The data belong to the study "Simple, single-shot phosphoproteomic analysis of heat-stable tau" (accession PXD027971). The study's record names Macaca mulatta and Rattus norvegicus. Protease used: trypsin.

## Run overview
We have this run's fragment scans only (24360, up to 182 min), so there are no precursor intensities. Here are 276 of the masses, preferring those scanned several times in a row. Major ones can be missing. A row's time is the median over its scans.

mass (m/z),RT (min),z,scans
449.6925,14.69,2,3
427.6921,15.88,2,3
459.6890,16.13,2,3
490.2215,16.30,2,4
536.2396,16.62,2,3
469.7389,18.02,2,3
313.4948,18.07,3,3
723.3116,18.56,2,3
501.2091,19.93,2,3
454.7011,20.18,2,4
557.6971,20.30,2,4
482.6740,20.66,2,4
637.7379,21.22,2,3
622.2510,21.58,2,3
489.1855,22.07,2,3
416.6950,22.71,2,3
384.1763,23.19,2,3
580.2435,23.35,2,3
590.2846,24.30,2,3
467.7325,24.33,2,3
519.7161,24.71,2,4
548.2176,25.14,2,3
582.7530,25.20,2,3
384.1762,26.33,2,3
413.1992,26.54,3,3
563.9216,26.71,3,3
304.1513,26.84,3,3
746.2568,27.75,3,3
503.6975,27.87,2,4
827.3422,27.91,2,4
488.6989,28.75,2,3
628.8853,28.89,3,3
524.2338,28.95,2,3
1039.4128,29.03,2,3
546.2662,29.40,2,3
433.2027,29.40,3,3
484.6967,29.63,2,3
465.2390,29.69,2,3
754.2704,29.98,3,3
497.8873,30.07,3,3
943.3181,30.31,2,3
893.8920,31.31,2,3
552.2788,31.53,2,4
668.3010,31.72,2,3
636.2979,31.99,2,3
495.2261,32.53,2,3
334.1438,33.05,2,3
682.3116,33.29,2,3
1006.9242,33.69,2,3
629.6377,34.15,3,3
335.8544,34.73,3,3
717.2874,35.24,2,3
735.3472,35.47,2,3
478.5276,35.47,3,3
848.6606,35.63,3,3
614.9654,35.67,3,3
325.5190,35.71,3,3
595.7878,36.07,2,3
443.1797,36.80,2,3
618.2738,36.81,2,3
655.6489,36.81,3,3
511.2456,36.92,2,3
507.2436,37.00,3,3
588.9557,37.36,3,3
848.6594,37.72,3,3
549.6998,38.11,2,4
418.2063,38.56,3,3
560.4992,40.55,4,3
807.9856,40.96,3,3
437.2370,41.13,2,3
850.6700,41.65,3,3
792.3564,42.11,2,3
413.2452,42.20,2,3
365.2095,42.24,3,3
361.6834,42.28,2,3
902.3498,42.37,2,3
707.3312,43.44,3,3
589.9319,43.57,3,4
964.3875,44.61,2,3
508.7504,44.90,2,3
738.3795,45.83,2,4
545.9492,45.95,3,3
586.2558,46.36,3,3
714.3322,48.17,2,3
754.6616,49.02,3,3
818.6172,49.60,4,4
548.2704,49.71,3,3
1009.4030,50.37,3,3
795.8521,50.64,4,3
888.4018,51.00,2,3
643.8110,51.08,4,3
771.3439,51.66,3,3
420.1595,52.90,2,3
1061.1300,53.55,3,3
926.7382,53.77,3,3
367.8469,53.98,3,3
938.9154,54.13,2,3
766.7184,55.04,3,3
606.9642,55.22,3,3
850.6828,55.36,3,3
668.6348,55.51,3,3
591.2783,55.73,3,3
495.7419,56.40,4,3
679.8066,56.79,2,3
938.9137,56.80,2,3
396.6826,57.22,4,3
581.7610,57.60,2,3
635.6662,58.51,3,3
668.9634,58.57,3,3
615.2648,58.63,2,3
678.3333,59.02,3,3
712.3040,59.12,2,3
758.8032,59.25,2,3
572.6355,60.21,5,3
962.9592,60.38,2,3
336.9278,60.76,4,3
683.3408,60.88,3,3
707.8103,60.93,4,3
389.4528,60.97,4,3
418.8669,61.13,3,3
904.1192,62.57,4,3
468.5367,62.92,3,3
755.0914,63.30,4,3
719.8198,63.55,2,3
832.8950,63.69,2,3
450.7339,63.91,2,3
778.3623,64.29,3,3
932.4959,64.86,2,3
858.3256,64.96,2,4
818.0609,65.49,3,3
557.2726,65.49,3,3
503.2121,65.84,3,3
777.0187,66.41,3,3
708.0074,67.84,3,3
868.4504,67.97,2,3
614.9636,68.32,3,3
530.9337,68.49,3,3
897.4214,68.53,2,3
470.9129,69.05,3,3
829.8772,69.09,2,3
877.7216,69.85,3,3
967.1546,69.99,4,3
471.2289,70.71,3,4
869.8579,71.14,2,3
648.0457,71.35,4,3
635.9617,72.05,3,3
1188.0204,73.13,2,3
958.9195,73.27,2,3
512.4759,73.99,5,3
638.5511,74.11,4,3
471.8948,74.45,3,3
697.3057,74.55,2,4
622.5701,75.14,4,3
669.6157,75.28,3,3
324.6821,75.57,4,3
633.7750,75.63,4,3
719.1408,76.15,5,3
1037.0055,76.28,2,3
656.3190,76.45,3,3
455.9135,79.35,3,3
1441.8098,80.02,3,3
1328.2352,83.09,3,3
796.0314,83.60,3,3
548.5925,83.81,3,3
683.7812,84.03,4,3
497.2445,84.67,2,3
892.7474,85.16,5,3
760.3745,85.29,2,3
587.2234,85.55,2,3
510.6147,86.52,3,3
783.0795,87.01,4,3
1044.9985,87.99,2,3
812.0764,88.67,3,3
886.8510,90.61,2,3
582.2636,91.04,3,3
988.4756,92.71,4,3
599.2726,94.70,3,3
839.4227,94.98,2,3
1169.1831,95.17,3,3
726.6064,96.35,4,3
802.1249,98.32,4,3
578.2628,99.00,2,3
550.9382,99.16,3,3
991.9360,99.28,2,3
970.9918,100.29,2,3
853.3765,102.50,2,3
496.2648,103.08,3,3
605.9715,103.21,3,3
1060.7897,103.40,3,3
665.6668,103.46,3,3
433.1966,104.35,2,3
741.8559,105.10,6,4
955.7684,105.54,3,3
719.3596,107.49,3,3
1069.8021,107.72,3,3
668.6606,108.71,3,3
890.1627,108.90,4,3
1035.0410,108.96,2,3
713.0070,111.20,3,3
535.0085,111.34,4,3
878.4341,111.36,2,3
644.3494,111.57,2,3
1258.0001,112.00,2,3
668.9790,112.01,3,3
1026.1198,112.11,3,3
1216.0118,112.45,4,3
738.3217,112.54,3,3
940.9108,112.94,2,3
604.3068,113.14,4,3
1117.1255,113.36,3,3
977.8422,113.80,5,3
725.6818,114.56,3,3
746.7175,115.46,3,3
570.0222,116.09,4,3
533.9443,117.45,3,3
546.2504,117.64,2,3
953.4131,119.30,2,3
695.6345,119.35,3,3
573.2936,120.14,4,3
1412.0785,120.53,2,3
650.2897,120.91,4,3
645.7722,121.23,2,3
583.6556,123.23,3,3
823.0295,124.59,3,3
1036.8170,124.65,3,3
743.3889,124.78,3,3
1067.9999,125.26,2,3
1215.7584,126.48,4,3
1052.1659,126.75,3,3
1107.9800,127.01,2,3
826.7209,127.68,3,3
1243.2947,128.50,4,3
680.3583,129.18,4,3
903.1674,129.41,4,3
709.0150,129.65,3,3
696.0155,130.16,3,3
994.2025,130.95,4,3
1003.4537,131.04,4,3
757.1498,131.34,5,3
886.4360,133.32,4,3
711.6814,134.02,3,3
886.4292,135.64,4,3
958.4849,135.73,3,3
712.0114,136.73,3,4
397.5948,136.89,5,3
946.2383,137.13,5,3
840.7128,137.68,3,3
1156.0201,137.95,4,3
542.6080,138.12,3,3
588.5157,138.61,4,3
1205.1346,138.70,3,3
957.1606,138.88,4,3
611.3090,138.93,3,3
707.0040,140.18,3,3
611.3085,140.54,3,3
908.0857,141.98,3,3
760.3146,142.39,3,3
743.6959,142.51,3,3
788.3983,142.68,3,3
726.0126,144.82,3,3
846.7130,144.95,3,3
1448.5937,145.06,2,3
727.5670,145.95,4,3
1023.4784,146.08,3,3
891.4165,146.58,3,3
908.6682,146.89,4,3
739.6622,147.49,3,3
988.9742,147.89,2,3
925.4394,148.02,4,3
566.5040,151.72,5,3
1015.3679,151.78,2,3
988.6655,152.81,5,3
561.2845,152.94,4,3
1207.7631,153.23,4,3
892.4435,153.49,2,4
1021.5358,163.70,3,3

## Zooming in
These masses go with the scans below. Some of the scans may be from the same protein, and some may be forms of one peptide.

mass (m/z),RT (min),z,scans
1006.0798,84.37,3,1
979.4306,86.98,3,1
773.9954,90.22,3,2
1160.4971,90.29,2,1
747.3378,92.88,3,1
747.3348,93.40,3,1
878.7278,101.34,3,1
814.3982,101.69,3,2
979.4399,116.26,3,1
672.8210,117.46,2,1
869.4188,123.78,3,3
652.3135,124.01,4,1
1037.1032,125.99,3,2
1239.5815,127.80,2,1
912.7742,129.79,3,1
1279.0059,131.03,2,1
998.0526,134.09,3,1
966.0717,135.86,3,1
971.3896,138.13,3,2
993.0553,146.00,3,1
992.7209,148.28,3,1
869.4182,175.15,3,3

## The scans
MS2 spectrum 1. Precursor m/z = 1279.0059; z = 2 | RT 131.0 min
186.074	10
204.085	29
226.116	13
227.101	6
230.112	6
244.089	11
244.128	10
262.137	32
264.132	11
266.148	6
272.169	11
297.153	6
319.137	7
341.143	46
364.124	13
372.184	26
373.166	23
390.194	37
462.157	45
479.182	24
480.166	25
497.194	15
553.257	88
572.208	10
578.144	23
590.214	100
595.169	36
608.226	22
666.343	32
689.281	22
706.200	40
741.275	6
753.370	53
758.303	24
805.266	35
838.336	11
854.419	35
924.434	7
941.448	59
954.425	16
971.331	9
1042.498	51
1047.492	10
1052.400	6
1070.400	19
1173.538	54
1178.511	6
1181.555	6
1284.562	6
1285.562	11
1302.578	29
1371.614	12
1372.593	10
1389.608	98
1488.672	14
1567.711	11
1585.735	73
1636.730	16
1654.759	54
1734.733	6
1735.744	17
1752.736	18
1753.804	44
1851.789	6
Candidates: {"(pyro)-QSS(ph)PDQVS(ph)PVSEMTSTSLYQDK": "75%", "(pyro)-QS(ph)SPDQVS(ph)PVSEMTSTSLYQDK": "20%"}
Same sequence; the site is what is uncertain.
From: Microtubule-associated protein 1B (EGK_16567, G7MU92)
Peak labels under the best match: {"internal DQ": 244.089, "y2-H2O": 244.128, "y2": 262.137, "internal PDQ": 341.143, "internal VS(ph)P": 364.124, "y3-H2O": 372.184, "y3-NH3": 373.166, "y3": 390.194, "b5-H3PO4": 480.166, "y4": 553.257, "b5": 578.144, "b6-H3PO4": 608.226, "y5": 666.343, "b6": 706.200, "y6": 753.370, "b7": 805.266, "y7": 854.419, "y8": 941.448, "y9": 1042.498, "b10-H3PO4": 1070.400, "y10": 1173.538, "y11-H2O": 1284.562, "y11-NH3": 1285.562, "y11": 1302.578, "y12-NH3": 1372.593, "y12": 1389.608, "y13": 1488.672, "y14-H2O": 1567.711, "y14": 1585.735, "y15-H3PO4": 1654.759, "y15": 1752.736, "y16-H3PO4": 1753.804, "y16": 1851.789}

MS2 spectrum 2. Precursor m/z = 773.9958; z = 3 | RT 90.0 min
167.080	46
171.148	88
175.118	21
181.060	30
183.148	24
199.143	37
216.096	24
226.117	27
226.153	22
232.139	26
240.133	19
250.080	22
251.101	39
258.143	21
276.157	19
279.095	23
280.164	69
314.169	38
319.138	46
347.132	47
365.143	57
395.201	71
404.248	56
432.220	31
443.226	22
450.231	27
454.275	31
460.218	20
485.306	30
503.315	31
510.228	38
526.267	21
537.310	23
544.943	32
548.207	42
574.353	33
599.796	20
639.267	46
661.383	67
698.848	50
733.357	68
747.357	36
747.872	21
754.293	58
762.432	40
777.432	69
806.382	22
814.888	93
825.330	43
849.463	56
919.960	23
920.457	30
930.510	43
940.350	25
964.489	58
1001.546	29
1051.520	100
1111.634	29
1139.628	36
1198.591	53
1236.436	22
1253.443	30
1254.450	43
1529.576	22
Candidates: {"ESS(ph)PLYS(ph)PTFSDSTSAVKEK": "85%", "ES(ph)SPLYS(ph)PTFSDSTSAVKEK": "10%"}
Same sequence; the site is what is uncertain.
From: Microtubule-associated protein 1B (EGK_16567, G7MU92)
Peak labels under the best match: {"y2-H2O": 258.143, "y2": 276.157, "y3": 404.248, "y4-H2O": 485.306, "y4": 503.315, "y10(2+)": 526.267, "y5": 574.353, "y11(2+)": 599.796, "y6": 661.383, "y13(2+)": 698.848, "y14-H3PO4(2+)": 733.357, "y7": 762.432, "y15-H3PO4(2+)": 814.888, "y8": 849.463, "y17-H3PO4(2+)": 919.960, "y17-H3PO4(2+) M+1": 920.457, "y9": 964.489, "y10": 1051.520, "y11": 1198.591}

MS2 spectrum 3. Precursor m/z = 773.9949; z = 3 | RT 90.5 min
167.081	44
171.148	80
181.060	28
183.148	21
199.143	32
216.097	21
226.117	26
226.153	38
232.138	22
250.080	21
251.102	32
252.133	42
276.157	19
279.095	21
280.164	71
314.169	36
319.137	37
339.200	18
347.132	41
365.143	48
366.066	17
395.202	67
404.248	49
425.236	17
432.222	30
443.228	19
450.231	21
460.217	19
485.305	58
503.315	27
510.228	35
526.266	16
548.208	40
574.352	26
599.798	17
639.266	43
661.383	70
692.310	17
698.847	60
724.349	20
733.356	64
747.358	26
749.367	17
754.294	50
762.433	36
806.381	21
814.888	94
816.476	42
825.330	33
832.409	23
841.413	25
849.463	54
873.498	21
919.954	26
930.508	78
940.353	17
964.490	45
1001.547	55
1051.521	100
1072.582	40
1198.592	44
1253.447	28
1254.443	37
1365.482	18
The same precursor as scan 2. Shared peaks include scan 2's y7, y8, y9, y10, y10(2+), y11, y11(2+) and y13(2+).
Candidates: {"ESS(ph)PLYS(ph)PTFSDSTSAVKEK": "90%", "ES(ph)SPLYS(ph)PTFSDSTSAVKEK": "10%"}
Same sequence; the site is what is uncertain.
From: Microtubule-associated protein 1B (EGK_16567, G7MU92)
Peak labels under the best match: {"y2": 276.157, "b3-H2O": 366.066, "y3": 404.248, "y8(2+)": 425.236, "y4-H2O": 485.305, "y4": 503.315, "y10(2+)": 526.266, "y5": 574.352, "y11(2+)": 599.798, "y6": 661.383, "y13(2+)": 698.847, "y14-H3PO4(2+)": 733.356, "y7": 762.433, "y15-H3PO4(2+)": 814.888, "y8": 849.463, "y17-H3PO4(2+)": 919.954, "y9": 964.490, "y10": 1051.521, "y11": 1198.592}

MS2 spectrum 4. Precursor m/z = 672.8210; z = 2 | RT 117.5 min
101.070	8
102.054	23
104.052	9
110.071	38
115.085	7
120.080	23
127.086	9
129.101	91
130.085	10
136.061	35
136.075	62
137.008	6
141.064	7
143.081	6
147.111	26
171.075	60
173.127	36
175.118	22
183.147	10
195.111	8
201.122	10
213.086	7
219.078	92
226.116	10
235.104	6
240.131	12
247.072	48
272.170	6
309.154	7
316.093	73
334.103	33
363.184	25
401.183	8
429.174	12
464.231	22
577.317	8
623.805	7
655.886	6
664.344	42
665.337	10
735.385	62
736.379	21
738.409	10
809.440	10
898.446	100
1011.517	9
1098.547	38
Candidates: {"DMSLYASLTSEK": "99%"}
From: Microtubule-associated protein 1B (EGK_16567, G7MU92)
Peak labels: {"imm. E": 102.054, "imm. M": 104.052, "y1-H2O": 129.101, "y1-NH3": 130.085, "imm. Y": 136.075, "y1": 147.111, "internal SL-CO": 173.127, "internal SL": 201.122, "a2": 219.078, "internal YA": 235.104, "b2": 247.072, "b3-H2O": 316.093, "b3": 334.103, "y3": 363.184, "b4-H2O": 429.174, "y4": 464.231, "y5": 577.317, "y6": 664.344, "y7": 735.385, "y8": 898.446, "y9": 1011.517, "y10": 1098.547}

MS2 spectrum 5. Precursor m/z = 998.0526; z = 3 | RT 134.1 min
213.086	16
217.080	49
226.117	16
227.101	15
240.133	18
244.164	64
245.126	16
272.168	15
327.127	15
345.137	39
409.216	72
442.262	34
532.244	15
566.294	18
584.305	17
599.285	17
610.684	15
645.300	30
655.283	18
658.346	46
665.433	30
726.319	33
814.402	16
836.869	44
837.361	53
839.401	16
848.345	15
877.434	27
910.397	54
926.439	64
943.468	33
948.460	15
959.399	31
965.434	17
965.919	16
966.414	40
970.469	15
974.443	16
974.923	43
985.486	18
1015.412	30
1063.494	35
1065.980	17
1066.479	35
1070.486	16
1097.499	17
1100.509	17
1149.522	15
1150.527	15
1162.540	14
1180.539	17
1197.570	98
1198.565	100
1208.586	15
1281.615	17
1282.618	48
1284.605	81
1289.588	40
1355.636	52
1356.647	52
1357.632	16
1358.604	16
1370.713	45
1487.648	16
Candidates: {"SEQSSM(ox)S(ph)IEFGQES(ph)PEHSLAMDFSR": "45%", "SEQSS(ph)M(ox)SIEFGQES(ph)PEHSLAMDFSR": "35%", "SEQS(ph)SM(ox)SIEFGQES(ph)PEHSLAMDFSR": "15%"}
Same sequence; the site is what is uncertain.
From: Microtubule-associated protein 1B (EGK_16567, G7MU92)
Peak labels under the best match: {"b2": 217.080, "y2-NH3": 245.126, "b3-H2O": 327.127, "b3": 345.137, "y3": 409.216, "y9(2+)": 532.244, "y11(2+)": 645.300, "y5": 655.283, "y6": 726.319, "y15-H3PO4(2+)": 836.869, "y7": 839.401, "b8-H3PO4": 848.345, "y16-H3PO4(2+)": 910.397, "y8": 926.439, "y16(2+)": 959.399, "y17-H3PO4(2+)": 974.923, "y9": 1063.494, "y11": 1289.588, "y12-H3PO4": 1358.604, "y13-H3PO4": 1487.648}

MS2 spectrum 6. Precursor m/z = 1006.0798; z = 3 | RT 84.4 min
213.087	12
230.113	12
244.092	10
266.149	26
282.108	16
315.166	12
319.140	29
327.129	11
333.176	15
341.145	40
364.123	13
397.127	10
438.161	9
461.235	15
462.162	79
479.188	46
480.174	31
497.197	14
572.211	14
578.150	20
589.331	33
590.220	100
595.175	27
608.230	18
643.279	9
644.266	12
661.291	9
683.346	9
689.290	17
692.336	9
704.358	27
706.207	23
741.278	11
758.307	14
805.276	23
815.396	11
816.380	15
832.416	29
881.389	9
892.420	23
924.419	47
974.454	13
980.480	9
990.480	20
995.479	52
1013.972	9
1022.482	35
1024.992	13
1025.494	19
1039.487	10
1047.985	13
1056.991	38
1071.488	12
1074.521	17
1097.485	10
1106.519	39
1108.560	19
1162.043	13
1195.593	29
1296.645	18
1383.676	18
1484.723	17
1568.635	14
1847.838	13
Candidates: {"QSS(ph)PDQVS(ph)PVSEMTSTSLYQDKQEGK": "60%", "QS(ph)SPDQVS(ph)PVSEMTSTSLYQDKQEGK": "20%", "QSS(ph)PDQVSPVS(ph)EMTSTSLYQDKQEGK": "10%"}
Same sequence; the site is what is uncertain.
From: Microtubule-associated protein 1B (EGK_16567, G7MU92)
Peak labels under the best match: {"y3-H2O": 315.166, "y3": 333.176, "internal PDQ": 341.145, "y4": 461.235, "b5-H3PO4": 497.197, "b5-NH3": 578.150, "y5": 589.331, "b5": 595.175, "y12(2+)": 692.336, "y6": 704.358, "b6-NH3": 706.207, "b7-NH3": 805.276, "y7-NH3": 815.396, "y7": 832.416, "y8": 995.479, "y9": 1108.560, "y10": 1195.593, "y11": 1296.645, "y12": 1383.676, "y13": 1484.723}

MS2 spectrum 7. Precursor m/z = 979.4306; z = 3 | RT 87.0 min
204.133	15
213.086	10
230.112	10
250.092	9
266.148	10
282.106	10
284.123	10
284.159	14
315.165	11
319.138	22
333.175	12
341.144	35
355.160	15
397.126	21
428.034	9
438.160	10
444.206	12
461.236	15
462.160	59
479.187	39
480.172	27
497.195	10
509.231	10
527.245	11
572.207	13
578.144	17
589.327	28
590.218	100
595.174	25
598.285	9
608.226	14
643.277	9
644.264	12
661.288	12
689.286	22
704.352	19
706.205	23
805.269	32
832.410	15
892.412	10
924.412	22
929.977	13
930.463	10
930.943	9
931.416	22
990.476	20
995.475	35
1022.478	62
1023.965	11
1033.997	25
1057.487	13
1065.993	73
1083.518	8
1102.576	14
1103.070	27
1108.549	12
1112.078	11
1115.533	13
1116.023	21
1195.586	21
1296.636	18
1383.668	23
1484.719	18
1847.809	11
Candidates: {"QSS(ph)PDQVSPVSEMTSTSLYQDKQEGK": "75%", "QS(ph)SPDQVSPVSEMTSTSLYQDKQEGK": "25%"}
Same sequence; the site is what is uncertain.
From: Microtubule-associated protein 1B (EGK_16567, G7MU92)
Peak labels under the best match: {"y2": 204.133, "internal VSP-H2O": 266.148, "internal VSP": 284.159, "y3-H2O": 315.165, "y3": 333.175, "internal PDQ": 341.144, "y4-NH3": 444.206, "y4": 461.236, "b5-H3PO4": 497.195, "internal PDQVS": 527.245, "b5-NH3": 578.144, "y5": 589.327, "b5": 595.174, "y6": 704.352, "b6-NH3": 706.205, "b7-NH3": 805.269, "y7": 832.410, "y8": 995.475, "y9": 1108.549, "y10": 1195.586, "y11": 1296.636, "y12": 1383.668, "y13": 1484.719}

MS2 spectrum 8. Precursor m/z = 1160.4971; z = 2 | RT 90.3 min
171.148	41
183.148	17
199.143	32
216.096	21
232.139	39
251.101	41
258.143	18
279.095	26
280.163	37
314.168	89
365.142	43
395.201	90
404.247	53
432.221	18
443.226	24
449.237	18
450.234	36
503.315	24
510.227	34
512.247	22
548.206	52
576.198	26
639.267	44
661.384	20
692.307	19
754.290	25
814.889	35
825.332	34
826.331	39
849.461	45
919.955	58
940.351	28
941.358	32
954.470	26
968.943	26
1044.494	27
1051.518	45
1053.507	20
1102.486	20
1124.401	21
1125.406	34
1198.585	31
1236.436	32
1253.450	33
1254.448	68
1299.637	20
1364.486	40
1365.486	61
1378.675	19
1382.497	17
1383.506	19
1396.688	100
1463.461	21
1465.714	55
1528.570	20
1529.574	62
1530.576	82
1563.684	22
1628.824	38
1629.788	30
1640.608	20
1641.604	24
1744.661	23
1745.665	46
Same neutral mass as scan 2, in a different charge state and at about the same time. Recurring here: scan 2's y3, y4, y6, y8, y10 and y11.
Candidates: {"ESS(ph)PLYS(ph)PTFSDSTSAVKEK": "75%", "ES(ph)SPLYS(ph)PTFSDSTSAVKEK": "15%"}
Same sequence; the site is what is uncertain.
From: Microtubule-associated protein 1B (EGK_16567, G7MU92)
Peak labels under the best match: {"y2-H2O": 258.143, "y3": 404.247, "y4": 503.315, "b5-H2O": 576.198, "y6": 661.384, "y15-H3PO4(2+)": 814.889, "y8": 849.461, "y17-H3PO4(2+)": 919.955, "y17(2+)": 968.943, "y10": 1051.518, "y11": 1198.585, "y12": 1299.637, "y13-H2O": 1378.675, "y13": 1396.688, "y14-H3PO4": 1465.714, "y14": 1563.684}

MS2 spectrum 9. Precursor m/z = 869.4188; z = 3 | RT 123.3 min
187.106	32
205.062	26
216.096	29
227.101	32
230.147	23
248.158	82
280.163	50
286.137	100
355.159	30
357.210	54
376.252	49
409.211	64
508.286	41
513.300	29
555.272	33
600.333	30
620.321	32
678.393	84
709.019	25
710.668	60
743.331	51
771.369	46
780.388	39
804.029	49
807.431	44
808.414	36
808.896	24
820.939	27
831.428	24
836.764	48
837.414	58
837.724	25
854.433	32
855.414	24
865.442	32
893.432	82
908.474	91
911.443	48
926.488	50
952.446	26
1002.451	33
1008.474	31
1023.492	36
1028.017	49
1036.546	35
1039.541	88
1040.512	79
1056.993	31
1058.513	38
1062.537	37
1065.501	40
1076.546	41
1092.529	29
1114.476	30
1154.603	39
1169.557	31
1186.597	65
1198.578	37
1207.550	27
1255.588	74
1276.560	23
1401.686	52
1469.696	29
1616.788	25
Candidates: {"KLGDVSPTQIDVS(ph)QFGSFKEDTK": "95%"}
From: Microtubule-associated protein 1B (EGK_16567, G7MU92)
Peak labels: {"y2-H2O": 230.147, "y2": 248.158, "internal LGD": 286.137, "b5": 513.300, "internal PTQID": 555.272, "b6": 600.333, "y5": 620.321, "precursor-H3PO4(3+)": 836.764, "y7": 854.433, "y8-H2O": 893.432, "b9-H2O": 908.474, "y8": 911.443, "b9": 926.488, "y9-H2O": 1040.512, "y9": 1058.513, "b11": 1154.603, "y10-NH3": 1169.557, "y11-H3PO4": 1255.588, "y13-H3PO4": 1469.696}

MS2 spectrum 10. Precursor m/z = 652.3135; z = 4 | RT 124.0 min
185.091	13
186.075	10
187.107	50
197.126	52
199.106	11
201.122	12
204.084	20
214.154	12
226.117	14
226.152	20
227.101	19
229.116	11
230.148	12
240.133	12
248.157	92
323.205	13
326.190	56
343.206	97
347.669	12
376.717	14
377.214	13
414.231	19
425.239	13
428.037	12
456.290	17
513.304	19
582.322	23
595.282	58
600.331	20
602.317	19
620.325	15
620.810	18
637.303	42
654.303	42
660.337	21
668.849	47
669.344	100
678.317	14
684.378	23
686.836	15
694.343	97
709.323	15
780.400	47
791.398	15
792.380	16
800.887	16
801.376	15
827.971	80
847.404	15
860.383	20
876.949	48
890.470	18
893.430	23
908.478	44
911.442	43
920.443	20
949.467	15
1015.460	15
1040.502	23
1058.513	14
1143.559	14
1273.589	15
Same neutral mass as scan 9, at another charge. A modification may sit on another residue here, which would move the fragments between the two sites. Shared peaks include that scan's b5, y2, y5, y8 and y9.
Candidates: {"KLGDVS(ph)PTQIDVSQFGSFKEDTK": "80%", "KLGDVSPT(ph)QIDVSQFGSFKEDTK": "20%"}
Same sequence; the site is what is uncertain.
From: Microtubule-associated protein 1B (EGK_16567, G7MU92)
Peak labels under the best match: {"b4-NH3(2+)": 199.106, "y2-H2O": 230.148, "y2": 248.157, "b4": 414.231, "b5": 513.304, "b6-H3PO4": 582.322, "y5-H2O": 602.317, "y5": 620.325, "y11(2+)": 637.303, "y12-NH3(2+)": 678.317, "y12(2+)": 686.836, "y14-NH3(2+)": 792.380, "y14(2+)": 800.887, "b8-H2O": 860.383, "y8-H2O": 893.430, "b9-H3PO4": 908.478, "y8": 911.442, "b17(2+)": 920.443, "y9-H2O": 1040.502, "y9": 1058.513, "y11": 1273.589}

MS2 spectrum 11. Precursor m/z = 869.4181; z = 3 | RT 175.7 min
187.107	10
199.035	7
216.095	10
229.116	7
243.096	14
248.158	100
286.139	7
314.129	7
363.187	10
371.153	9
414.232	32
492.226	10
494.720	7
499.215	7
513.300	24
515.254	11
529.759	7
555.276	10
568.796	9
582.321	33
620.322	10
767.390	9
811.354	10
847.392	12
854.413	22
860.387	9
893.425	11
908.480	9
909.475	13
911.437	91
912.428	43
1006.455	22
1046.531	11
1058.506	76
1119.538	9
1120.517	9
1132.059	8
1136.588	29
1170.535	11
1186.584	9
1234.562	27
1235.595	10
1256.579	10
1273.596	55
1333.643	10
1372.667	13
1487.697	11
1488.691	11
Same precursor as scan 9, but 52 min later. A modification may sit on another residue here, which would move the fragments between the two sites. The peaks in common include scan 9's b5, y2, y5, y8 and y9.
Candidates: {"KLGDVS(ph)PTQIDVSQFGSFKEDTK": "95%"}
From: Microtubule-associated protein 1B (EGK_16567, G7MU92)
Peak labels: {"internal VS": 187.107, "internal SQ": 216.095, "internal ID": 229.116, "y2": 248.158, "internal LGD": 286.139, "y3": 363.187, "b4": 414.232, "y4": 492.226, "b9-H2O(2+)": 494.720, "b5": 513.300, "y9(2+)": 529.759, "internal PTQID": 555.276, "b11-H3PO4(2+)": 568.796, "b6-H3PO4": 582.321, "y5": 620.322, "y6": 767.390, "y7": 854.413, "b8-H2O": 860.387, "y8-H2O": 893.425, "b9-H3PO4": 908.480, "y8": 911.437, "b9": 1006.455, "y9": 1058.506, "b10": 1119.538, "b11-H3PO4": 1136.588, "y10": 1186.584, "b11": 1234.562, "y11-NH3": 1256.579, "y11": 1273.596, "b12": 1333.643, "y12": 1372.667, "y13": 1487.697, "y13 M+1": 1488.691}

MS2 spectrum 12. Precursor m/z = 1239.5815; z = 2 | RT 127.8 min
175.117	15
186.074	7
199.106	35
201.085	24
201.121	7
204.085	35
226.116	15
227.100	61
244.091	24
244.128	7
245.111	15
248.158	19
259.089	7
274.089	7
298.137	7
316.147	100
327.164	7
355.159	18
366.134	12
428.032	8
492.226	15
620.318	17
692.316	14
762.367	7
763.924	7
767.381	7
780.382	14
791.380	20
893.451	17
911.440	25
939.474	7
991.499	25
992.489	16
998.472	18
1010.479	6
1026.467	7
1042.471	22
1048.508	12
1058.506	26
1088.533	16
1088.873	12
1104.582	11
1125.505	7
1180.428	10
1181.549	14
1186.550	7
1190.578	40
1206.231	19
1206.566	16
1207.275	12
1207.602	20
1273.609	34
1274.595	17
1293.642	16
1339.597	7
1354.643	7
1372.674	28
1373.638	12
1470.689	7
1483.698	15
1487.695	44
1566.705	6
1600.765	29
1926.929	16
Compared with scan 11, the neutral mass is about 128.08 Da lighter. The peaks in common include scan 11's y4, y5, y6, y8, y9, y11, y12 and y13.
Candidates: {"LGDVS(ph)PTQIDVSQFGSFKEDTK": "98%"}
From: Microtubule-associated protein 1B (EGK_16567, G7MU92)
Peak labels: {"y2": 248.158, "internal PTQ": 327.164, "y4": 492.226, "y5": 620.318, "y6": 767.381, "b8-H3PO4": 780.382, "b9-H3PO4": 893.451, "y8": 911.440, "y18-H3PO4(2+)": 998.472, "y9": 1058.506, "y10": 1186.550, "precursor-H3PO4(2+)": 1190.578, "y11": 1273.609, "y12-H2O": 1354.643, "y12": 1372.674, "y13-NH3": 1470.689, "y13": 1487.695, "y14": 1600.765, "y17": 1926.929}

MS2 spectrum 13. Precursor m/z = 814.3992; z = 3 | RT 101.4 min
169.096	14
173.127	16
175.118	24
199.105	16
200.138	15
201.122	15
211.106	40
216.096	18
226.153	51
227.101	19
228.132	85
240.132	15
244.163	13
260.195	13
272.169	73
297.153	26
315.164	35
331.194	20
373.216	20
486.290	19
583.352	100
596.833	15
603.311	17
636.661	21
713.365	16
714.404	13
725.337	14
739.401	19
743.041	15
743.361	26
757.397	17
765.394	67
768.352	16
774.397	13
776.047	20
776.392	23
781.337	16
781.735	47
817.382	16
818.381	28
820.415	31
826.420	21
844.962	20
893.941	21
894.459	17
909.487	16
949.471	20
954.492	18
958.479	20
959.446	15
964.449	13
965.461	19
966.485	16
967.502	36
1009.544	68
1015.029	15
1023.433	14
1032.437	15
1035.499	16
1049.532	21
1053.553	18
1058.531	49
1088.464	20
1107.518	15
Candidates: {"VQSLEGEKLS(ph)PKSDIS(ph)PLTPR": "80%", "VQSLEGEKLS(ph)PKS(ph)DISPLTPR": "15%"}
Same sequence; the site is what is uncertain.
From: Microtubule-associated protein 1B (EGK_16567, G7MU92)
Peak labels under the best match: {"internal SL-CO": 173.127, "y1": 175.118, "internal TP": 199.105, "a2": 200.138, "internal SL": 201.122, "b2-NH3": 211.106, "internal QS": 216.096, "internal PK": 226.153, "b2": 228.132, "y2": 272.169, "b3-H2O": 297.153, "b3": 315.164, "y3": 373.216, "y5": 583.352, "y11-H3PO4(2+)": 596.833, "b7-H2O": 725.337, "precursor-H3PO4(3+)": 781.735, "y17-H3PO4(2+)": 958.479, "b9-NH3": 967.502, "b10-H3PO4": 1053.553, "y19-H3PO4(2+)": 1058.531, "y19(2+)": 1107.518}

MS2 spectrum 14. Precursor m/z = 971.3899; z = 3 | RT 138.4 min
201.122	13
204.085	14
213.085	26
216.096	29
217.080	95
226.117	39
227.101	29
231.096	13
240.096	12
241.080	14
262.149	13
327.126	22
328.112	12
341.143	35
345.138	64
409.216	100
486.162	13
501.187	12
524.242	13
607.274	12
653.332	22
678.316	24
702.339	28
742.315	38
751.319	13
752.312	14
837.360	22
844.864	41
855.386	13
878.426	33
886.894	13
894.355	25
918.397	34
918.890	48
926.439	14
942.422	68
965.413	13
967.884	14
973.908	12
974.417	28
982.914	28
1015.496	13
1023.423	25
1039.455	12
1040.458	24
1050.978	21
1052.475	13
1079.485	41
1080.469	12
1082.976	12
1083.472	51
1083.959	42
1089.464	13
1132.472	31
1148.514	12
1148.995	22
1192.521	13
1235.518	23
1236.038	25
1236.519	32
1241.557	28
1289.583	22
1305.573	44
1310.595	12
Candidates: {"SEQSSMSIEFGQES(ph)PEHSLAM(ox)DFSR": "90%"}
From: Microtubule-associated protein 1B (EGK_16567, G7MU92)
Peak labels: {"internal SI": 201.122, "internal QS": 216.096, "b2": 217.080, "internal PE": 227.101, "y2": 262.149, "b3-H2O": 327.126, "b3-NH3": 328.112, "b3": 345.138, "y3": 409.216, "b5-H2O": 501.187, "y4": 524.242, "y5-CH4SO": 607.274, "y6-CH4SO": 678.316, "y6": 742.315, "y15-H3PO4(2+)": 844.864, "y8-CH4SO": 878.426, "y16-H3PO4(2+)": 918.397, "y8": 942.422, "y17-H3PO4(2+)": 982.914, "y18-H3PO4(2+)": 1039.455, "y9": 1079.485, "y19-H3PO4(2+)": 1082.976, "y22-H3PO4(2+)": 1235.518, "y11": 1305.573}

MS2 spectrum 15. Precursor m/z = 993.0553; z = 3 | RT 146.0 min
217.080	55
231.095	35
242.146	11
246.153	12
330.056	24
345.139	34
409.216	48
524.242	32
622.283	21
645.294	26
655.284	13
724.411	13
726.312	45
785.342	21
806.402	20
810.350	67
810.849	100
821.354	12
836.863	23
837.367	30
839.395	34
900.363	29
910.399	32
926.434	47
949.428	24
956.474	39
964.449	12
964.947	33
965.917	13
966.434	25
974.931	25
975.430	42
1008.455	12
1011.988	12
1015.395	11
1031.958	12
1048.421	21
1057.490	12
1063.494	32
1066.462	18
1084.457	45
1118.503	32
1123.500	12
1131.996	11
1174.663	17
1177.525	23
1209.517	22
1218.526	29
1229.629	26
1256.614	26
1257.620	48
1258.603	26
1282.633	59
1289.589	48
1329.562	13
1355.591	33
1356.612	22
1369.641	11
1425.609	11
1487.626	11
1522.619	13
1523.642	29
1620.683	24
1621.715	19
Candidates: {"SEQSS(ph)MSIEFGQES(ph)PEHSLAMDFSR picked at isotope +1": "45%", "SEQS(ph)SMSIEFGQES(ph)PEHSLAMDFSR picked at isotope +1": "30%", "SEQSSMS(ph)IEFGQES(ph)PEHSLAMDFSR picked at isotope +1": "25%"}
Same sequence; the site is what is uncertain.
From: Microtubule-associated protein 1B (EGK_16567, G7MU92)
Peak labels under the best match: {"b2": 217.080, "b3": 345.139, "y3": 409.216, "y4": 524.242, "y11(2+)": 645.294, "y5": 655.284, "y6": 726.312, "y15-H3PO4(2+)": 836.863, "y15-H3PO4(2+) M+1": 837.367, "y7": 839.395, "y16-H3PO4(2+)": 910.399, "y8": 926.434, "y17-H3PO4(2+)": 974.931, "y17-H3PO4(2+) M+1": 975.430, "y17-NH3(2+)": 1015.395, "y9": 1063.494, "y11": 1289.589, "y13-H3PO4": 1487.626}

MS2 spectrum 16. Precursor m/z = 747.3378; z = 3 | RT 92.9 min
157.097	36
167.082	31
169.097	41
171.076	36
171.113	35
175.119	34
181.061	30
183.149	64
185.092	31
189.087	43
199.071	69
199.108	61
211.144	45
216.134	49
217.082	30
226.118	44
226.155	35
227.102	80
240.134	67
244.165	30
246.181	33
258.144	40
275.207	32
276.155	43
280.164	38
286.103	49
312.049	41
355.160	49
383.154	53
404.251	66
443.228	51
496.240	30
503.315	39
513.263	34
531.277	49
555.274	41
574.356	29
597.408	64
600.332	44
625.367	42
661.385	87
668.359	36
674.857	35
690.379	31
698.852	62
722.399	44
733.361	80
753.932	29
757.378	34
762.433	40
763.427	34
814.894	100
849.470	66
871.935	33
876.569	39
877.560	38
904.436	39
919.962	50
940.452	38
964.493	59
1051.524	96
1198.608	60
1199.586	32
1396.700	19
Compared with scan 3, the neutral mass is about 79.97 Da lighter. Shared peaks include scan 3's y5, y6, y7, y8, y9, y10, y11 and y13(2+).
Candidates: {"ESSPLYS(ph)PTFSDSTSAVKEK": "99%"}
From: Microtubule-associated protein 1B (EGK_16567, G7MU92)
Peak labels: {"internal SP-CO": 157.097, "internal SP-H2O": 167.082, "internal AV": 171.113, "internal PL-CO": 183.149, "internal SP": 185.092, "a2": 189.087, "b2-H2O": 199.071, "internal PT": 199.108, "internal PL": 211.144, "b2": 217.082, "y2-H2O": 258.144, "y2": 276.155, "b3-H2O": 286.103, "b4-H2O": 383.154, "y3": 404.251, "b5-H2O": 496.240, "y4": 503.315, "y5": 574.356, "y6": 661.385, "y13(2+)": 698.852, "y14-H3PO4(2+)": 733.361, "y7": 762.433, "y15-H3PO4(2+)": 814.894, "y8": 849.470, "y17-H3PO4(2+)": 919.962, "y9": 964.493, "y10": 1051.524, "y11": 1198.608, "y13": 1396.700}

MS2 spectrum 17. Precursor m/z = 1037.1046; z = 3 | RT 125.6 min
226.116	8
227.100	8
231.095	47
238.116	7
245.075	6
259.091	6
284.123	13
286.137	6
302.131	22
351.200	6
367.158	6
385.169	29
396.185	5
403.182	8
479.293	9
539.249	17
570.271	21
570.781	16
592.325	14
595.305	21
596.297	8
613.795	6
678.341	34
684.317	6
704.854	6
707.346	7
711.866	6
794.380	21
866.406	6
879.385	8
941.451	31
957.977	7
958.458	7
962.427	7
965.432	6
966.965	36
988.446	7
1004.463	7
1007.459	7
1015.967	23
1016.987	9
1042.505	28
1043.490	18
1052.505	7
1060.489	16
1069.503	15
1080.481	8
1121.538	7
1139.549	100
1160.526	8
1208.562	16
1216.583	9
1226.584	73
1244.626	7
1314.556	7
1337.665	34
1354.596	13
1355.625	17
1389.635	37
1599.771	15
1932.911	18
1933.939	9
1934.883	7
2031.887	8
Candidates: {"SDIS(ph)PLT(ph)PRESS(ph)PLYSPTFSDSTSAVK": "55%", "SDIS(ph)PLT(ph)PRES(ph)SPLYSPTFSDSTSAVK": "15%", "S(ph)DISPLT(ph)PRESS(ph)PLYSPTFSDSTSAVK": "10%", "SDIS(ph)PLTPRES(ph)S(ph)PLYSPTFSDSTSAVK": "5%"}
Same sequence; the site is what is uncertain.
From: Microtubule-associated protein 1B (EGK_16567, G7MU92)
Peak labels under the best match: {"internal SPT": 286.137, "b4-H3PO4": 385.169, "y11(2+)": 570.271, "y6": 592.325, "b6-H3PO4": 595.305, "y12(2+)": 613.795, "y7": 707.346, "y8": 794.380, "y9": 941.451, "precursor-H3PO4(3+)": 1004.463, "y10": 1042.505, "y20-H3PO4(2+)": 1069.503, "y11-H2O": 1121.538, "y11": 1139.549, "y12-H2O": 1208.562, "y22-H3PO4(2+)": 1216.583, "y12": 1226.584, "y13": 1389.635, "y15": 1599.771}

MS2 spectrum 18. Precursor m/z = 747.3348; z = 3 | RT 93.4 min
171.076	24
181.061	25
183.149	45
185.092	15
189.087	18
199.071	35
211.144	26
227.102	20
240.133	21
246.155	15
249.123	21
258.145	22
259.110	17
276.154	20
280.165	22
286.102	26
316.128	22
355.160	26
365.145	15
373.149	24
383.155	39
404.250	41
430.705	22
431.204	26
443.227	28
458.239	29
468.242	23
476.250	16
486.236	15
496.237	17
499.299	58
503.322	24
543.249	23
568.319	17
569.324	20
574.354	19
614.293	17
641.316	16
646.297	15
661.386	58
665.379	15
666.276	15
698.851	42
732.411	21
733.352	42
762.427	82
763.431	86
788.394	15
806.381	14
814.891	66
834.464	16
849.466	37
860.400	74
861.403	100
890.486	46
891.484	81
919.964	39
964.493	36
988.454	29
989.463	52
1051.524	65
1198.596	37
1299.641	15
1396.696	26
Same precursor as scan 16. The peaks in common include that scan's y6, y7, y8, y9, y10, y11, y13 and y13(2+).
Candidates: {"ESSPLYS(ph)PTFSDSTSAVKEK": "90%"}
From: Microtubule-associated protein 1B (EGK_16567, G7MU92)
Peak labels: {"internal PL-CO": 183.149, "internal SP": 185.092, "a2": 189.087, "b2-H2O": 199.071, "internal PL": 211.144, "internal TF": 249.123, "y2-H2O": 258.145, "y2": 276.154, "b3-H2O": 286.102, "b4-H2O": 383.155, "y3": 404.250, "b5-H2O": 496.237, "y4": 503.322, "y5": 574.354, "y12-H2O(2+)": 641.316, "y17(3+)": 646.297, "y6": 661.386, "y13(2+)": 698.851, "y14-H3PO4(2+)": 733.352, "y7": 762.427, "y15-H3PO4(2+)": 814.891, "y8": 849.466, "y17-H3PO4(2+)": 919.964, "y9": 964.493, "y10": 1051.524, "y11": 1198.596, "y12": 1299.641, "y13": 1396.696}

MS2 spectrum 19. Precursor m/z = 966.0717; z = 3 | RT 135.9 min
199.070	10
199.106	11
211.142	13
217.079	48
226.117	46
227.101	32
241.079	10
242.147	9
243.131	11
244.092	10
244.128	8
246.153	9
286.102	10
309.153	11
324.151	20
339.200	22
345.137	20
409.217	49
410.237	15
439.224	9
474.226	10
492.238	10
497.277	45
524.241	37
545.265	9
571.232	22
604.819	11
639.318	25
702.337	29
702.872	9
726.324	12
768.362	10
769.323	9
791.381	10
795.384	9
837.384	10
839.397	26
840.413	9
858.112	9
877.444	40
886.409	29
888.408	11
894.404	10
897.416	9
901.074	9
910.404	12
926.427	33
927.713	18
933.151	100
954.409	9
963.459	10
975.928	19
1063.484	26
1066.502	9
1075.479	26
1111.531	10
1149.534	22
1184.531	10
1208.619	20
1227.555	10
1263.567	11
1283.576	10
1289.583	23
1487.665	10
Against scan 14, the neutral mass is about 15.95 Da lighter. Recurring here: that scan's b2, b3, y3 and y4.
Candidates: {"SEQSSMSIEFGQES(ph)PEHSLAMDFSR": "85%"}
From: Microtubule-associated protein 1B (EGK_16567, G7MU92)
Peak labels: {"b2-H2O": 199.070, "b2": 217.079, "b3": 345.137, "y3": 409.217, "y4": 524.241, "y6": 726.324, "y7": 839.397, "y16-H3PO4(2+)": 910.404, "y8": 926.427, "y9": 1063.484, "y11": 1289.583, "y13-H3PO4": 1487.665}

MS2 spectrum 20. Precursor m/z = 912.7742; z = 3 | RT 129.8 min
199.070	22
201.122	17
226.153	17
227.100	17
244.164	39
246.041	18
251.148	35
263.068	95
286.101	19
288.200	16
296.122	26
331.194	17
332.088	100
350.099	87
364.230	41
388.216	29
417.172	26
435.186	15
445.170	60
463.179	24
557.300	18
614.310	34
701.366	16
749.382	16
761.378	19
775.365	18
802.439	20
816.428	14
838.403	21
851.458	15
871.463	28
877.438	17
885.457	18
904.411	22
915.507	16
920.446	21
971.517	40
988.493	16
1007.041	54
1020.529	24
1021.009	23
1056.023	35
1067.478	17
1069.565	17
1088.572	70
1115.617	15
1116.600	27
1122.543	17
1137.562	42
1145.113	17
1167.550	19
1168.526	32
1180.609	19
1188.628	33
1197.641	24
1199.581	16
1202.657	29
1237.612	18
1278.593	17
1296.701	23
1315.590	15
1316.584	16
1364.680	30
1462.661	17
Candidates: {"DM(ox)SLYASLTSEKVQSLEGEKLS(ph)PK": "90%"}
From: Microtubule-associated protein 1B (EGK_16567, G7MU92)
Peak labels: {"b2-CH4SO": 199.070, "internal SL": 201.122, "y2-H2O": 226.153, "y2": 244.164, "b2": 263.068, "b3-CH4SO": 286.101, "b3-H2O": 332.088, "b3": 350.099, "a4": 435.186, "b4-H2O": 445.170, "b4": 463.179, "y7": 838.403, "y16-H3PO4(2+)": 871.463, "y16(2+)": 920.446, "y18-H3PO4(2+)": 971.517, "y19-H3PO4(2+)": 1007.041, "y18(2+)": 1020.529, "y19(2+)": 1056.023, "b10-H2O": 1067.478, "y10-H3PO4": 1069.565, "y20-H3PO4(2+)": 1088.572, "y20(2+)": 1137.562, "y21-H3PO4(2+)": 1145.113, "y10": 1167.550, "y22-H3PO4(2+)": 1188.628, "y11-H3PO4": 1197.641, "y22(2+)": 1237.612, "y11-NH3": 1278.593, "y12-H3PO4": 1296.701}

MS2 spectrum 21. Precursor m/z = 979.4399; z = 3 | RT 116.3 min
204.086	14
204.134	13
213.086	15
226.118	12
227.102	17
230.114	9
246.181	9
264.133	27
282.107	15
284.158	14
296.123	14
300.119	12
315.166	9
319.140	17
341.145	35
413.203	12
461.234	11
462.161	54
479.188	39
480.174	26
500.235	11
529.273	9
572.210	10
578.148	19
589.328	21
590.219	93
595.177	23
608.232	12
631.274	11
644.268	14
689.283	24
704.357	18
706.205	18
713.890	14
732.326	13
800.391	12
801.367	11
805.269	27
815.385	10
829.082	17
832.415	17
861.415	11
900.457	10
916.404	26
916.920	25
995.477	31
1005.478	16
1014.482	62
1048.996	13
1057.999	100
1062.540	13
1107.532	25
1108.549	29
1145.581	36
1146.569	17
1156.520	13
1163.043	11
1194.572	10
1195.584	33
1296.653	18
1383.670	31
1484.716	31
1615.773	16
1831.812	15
Candidates: {"QSS(ph)PDQVSPVSEMTSTSLYQDKQEGK": "65%", "QS(ph)SPDQVSPVSEMTSTSLYQDKQEGK": "20%"}
Same sequence; the site is what is uncertain.
From: Microtubule-associated protein 1B (EGK_16567, G7MU92)
Peak labels under the best match: {"y2": 204.134, "internal PD": 213.086, "internal VSP": 284.158, "y3-H2O": 315.166, "internal PDQ": 341.145, "internal PVSE": 413.203, "y4": 461.234, "b5-NH3": 578.148, "y5": 589.328, "b5": 595.177, "y6": 704.357, "b6-NH3": 706.205, "b7-NH3": 805.269, "y7-NH3": 815.385, "y7": 832.415, "y8": 995.477, "y18-H2O(2+)": 1005.478, "y18(2+)": 1014.482, "y19-H2O(2+)": 1048.996, "y19(2+)": 1057.999, "y20(2+)": 1107.532, "y9": 1108.549, "y21-NH3(2+)": 1163.043, "y10": 1195.584, "y11": 1296.653, "y12": 1383.670, "y13": 1484.716, "y14": 1615.773, "y16": 1831.812}

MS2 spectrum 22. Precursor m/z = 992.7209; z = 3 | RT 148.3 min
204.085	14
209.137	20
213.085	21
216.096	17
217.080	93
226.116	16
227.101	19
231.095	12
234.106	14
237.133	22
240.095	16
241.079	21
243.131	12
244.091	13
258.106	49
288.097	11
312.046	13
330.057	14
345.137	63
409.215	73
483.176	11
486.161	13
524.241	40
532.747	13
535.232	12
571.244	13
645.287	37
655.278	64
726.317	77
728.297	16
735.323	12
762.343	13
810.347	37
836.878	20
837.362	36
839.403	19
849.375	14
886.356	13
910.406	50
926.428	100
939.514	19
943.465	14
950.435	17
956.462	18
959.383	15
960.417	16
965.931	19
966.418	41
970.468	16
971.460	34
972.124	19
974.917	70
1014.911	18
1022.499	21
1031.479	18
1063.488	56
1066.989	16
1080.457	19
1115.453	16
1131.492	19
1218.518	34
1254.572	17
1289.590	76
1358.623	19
Compared with scan 19, this peptide measures about 79.95 Da heavier. Recurring here: that scan's b3, y3, y4, y6, y7, y8, y9 and y11.
Candidates: {"SEQSS(ph)MSIEFGQES(ph)PEHSLAMDFSR": "50%", "SEQSSMS(ph)IEFGQES(ph)PEHSLAMDFSR": "25%", "SEQS(ph)SMSIEFGQES(ph)PEHSLAMDFSR": "20%"}
Same sequence; the site is what is uncertain.
From: Microtubule-associated protein 1B (EGK_16567, G7MU92)
Peak labels under the best match: {"internal QS": 216.096, "b2": 217.080, "internal PE": 227.101, "internal EQ-H2O": 240.095, "internal IE": 243.131, "internal EQ": 258.106, "b3": 345.137, "y3": 409.215, "y4": 524.241, "y11(2+)": 645.287, "y5": 655.278, "y6": 726.317, "y15-H3PO4(2+)": 836.878, "y7": 839.403, "y16-H3PO4(2+)": 910.406, "y8": 926.428, "y16(2+)": 959.383, "y17-H3PO4(2+)": 974.917, "y17-H2O(2+)": 1014.911, "y9": 1063.488, "y18(2+)": 1080.457, "y19-NH3(2+)": 1115.453, "y11": 1289.590, "y12-H3PO4": 1358.623}

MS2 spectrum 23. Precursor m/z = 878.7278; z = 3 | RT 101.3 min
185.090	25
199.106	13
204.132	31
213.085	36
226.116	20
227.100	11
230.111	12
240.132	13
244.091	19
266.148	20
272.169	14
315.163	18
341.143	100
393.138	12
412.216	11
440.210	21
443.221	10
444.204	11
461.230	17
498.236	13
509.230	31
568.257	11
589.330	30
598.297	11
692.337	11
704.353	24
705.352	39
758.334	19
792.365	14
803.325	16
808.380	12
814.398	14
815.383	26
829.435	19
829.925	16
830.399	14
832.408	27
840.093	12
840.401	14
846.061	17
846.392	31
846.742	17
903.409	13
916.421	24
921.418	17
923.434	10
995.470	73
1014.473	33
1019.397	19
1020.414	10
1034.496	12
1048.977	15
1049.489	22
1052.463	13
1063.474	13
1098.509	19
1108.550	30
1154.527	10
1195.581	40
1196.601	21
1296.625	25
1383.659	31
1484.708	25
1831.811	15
Candidates: {"PDQVS(ph)PVSEMTSTSLYQDKQEGK": "99%"}
From: Microtubule-associated protein 1B (EGK_16567, G7MU92)
Peak labels: {"a2": 185.090, "y2": 204.132, "b2": 213.085, "internal DQ": 244.091, "y3-H2O": 315.163, "b3": 341.143, "a4": 412.216, "b4": 440.210, "y4-H2O": 443.221, "y4-NH3": 444.204, "y4": 461.230, "y8(2+)": 498.236, "b5-H3PO4": 509.230, "y5": 589.330, "y10(2+)": 598.297, "y12(2+)": 692.337, "y6": 704.353, "b7-H3PO4": 705.352, "b7": 803.325, "y14(2+)": 808.380, "y7-H2O": 814.398, "y7-NH3": 815.383, "y7": 832.408, "precursor-H3PO4(3+)": 846.061, "precursor-H3PO4(3+) M+1": 846.392, "y16(2+)": 916.421, "b9-H3PO4": 921.418, "y8": 995.470, "y18(2+)": 1014.473, "b9": 1019.397, "y19-H3PO4(2+)": 1048.977, "b10-H3PO4": 1052.463, "y20-H3PO4(2+)": 1098.509, "y9": 1108.550, "y10": 1195.581, "y11": 1296.625, "y12": 1383.659, "y13": 1484.708, "y16": 1831.811}

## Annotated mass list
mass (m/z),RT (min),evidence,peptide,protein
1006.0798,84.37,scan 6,QSS(ph)PDQVS(ph)PVSEMTSTSLYQDKQEGK (site uncertain),Microtubule-associated protein 1B (G7MU92)
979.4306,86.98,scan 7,QSS(ph)PDQVSPVSEMTSTSLYQDKQEGK (site uncertain),Microtubule-associated protein 1B (G7MU92)
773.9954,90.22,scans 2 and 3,ESS(ph)PLYS(ph)PTFSDSTSAVKEK (site uncertain),Microtubule-associated protein 1B (G7MU92)
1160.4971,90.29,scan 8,ESS(ph)PLYS(ph)PTFSDSTSAVKEK (site uncertain),Microtubule-associated protein 1B (G7MU92)
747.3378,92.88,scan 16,ESSPLYS(ph)PTFSDSTSAVKEK,Microtubule-associated protein 1B (G7MU92)
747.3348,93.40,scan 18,ESSPLYS(ph)PTFSDSTSAVKEK,Microtubule-associated protein 1B (G7MU92)
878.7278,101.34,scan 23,PDQVS(ph)PVSEMTSTSLYQDKQEGK,Microtubule-associated protein 1B (G7MU92)
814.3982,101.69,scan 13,VQSLEGEKLS(ph)PKSDIS(ph)PLTPR (site uncertain),Microtubule-associated protein 1B (G7MU92)
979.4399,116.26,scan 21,QSS(ph)PDQVSPVSEMTSTSLYQDKQEGK (site uncertain),Microtubule-associated protein 1B (G7MU92)
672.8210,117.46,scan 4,DMSLYASLTSEK,Microtubule-associated protein 1B (G7MU92)
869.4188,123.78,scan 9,KLGDVSPTQIDVS(ph)QFGSFKEDTK,Microtubule-associated protein 1B (G7MU92)
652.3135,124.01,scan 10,KLGDVS(ph)PTQIDVSQFGSFKEDTK (site uncertain),Microtubule-associated protein 1B (G7MU92)
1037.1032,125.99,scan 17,SDIS(ph)PLT(ph)PRESS(ph)PLYSPTFSDSTSAVK (site uncertain),Microtubule-associated protein 1B (G7MU92)
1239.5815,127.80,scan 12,LGDVS(ph)PTQIDVSQFGSFKEDTK,Microtubule-associated protein 1B (G7MU92)
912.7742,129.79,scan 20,DM(ox)SLYASLTSEKVQSLEGEKLS(ph)PK,Microtubule-associated protein 1B (G7MU92)
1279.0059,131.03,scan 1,(pyro)-QSS(ph)PDQVS(ph)PVSEMTSTSLYQDK (site uncertain),Microtubule-associated protein 1B (G7MU92)
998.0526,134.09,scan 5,SEQSSM(ox)S(ph)IEFGQES(ph)PEHSLAMDFSR (site uncertain),Microtubule-associated protein 1B (G7MU92)
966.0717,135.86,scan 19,SEQSSMSIEFGQES(ph)PEHSLAMDFSR,Microtubule-associated protein 1B (G7MU92)
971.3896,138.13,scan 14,SEQSSMSIEFGQES(ph)PEHSLAM(ox)DFSR,Microtubule-associated protein 1B (G7MU92)
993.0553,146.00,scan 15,SEQSS(ph)MSIEFGQES(ph)PEHSLAMDFSR picked at isotope +1 (site uncertain),Microtubule-associated protein 1B (G7MU92)
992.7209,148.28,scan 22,SEQSS(ph)MSIEFGQES(ph)PEHSLAMDFSR (site uncertain),Microtubule-associated protein 1B (G7MU92)
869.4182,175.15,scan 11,KLGDVS(ph)PTQIDVSQFGSFKEDTK,Microtubule-associated protein 1B (G7MU92)

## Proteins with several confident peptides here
- Scans 1, 2, 3, 4, 5, 6, 7, 8, 9, 10, 11, 12, 13, 14, 15, 16, 17, 18, 19, 20, 21, 22 and 23: 11 peptides of Microtubule-associated protein 1B (EGK_16567, G7MU92). These scans cover residues 1436-1461, 1496-1518, 1640-1664 and 1758-1810 of its 2468 residues.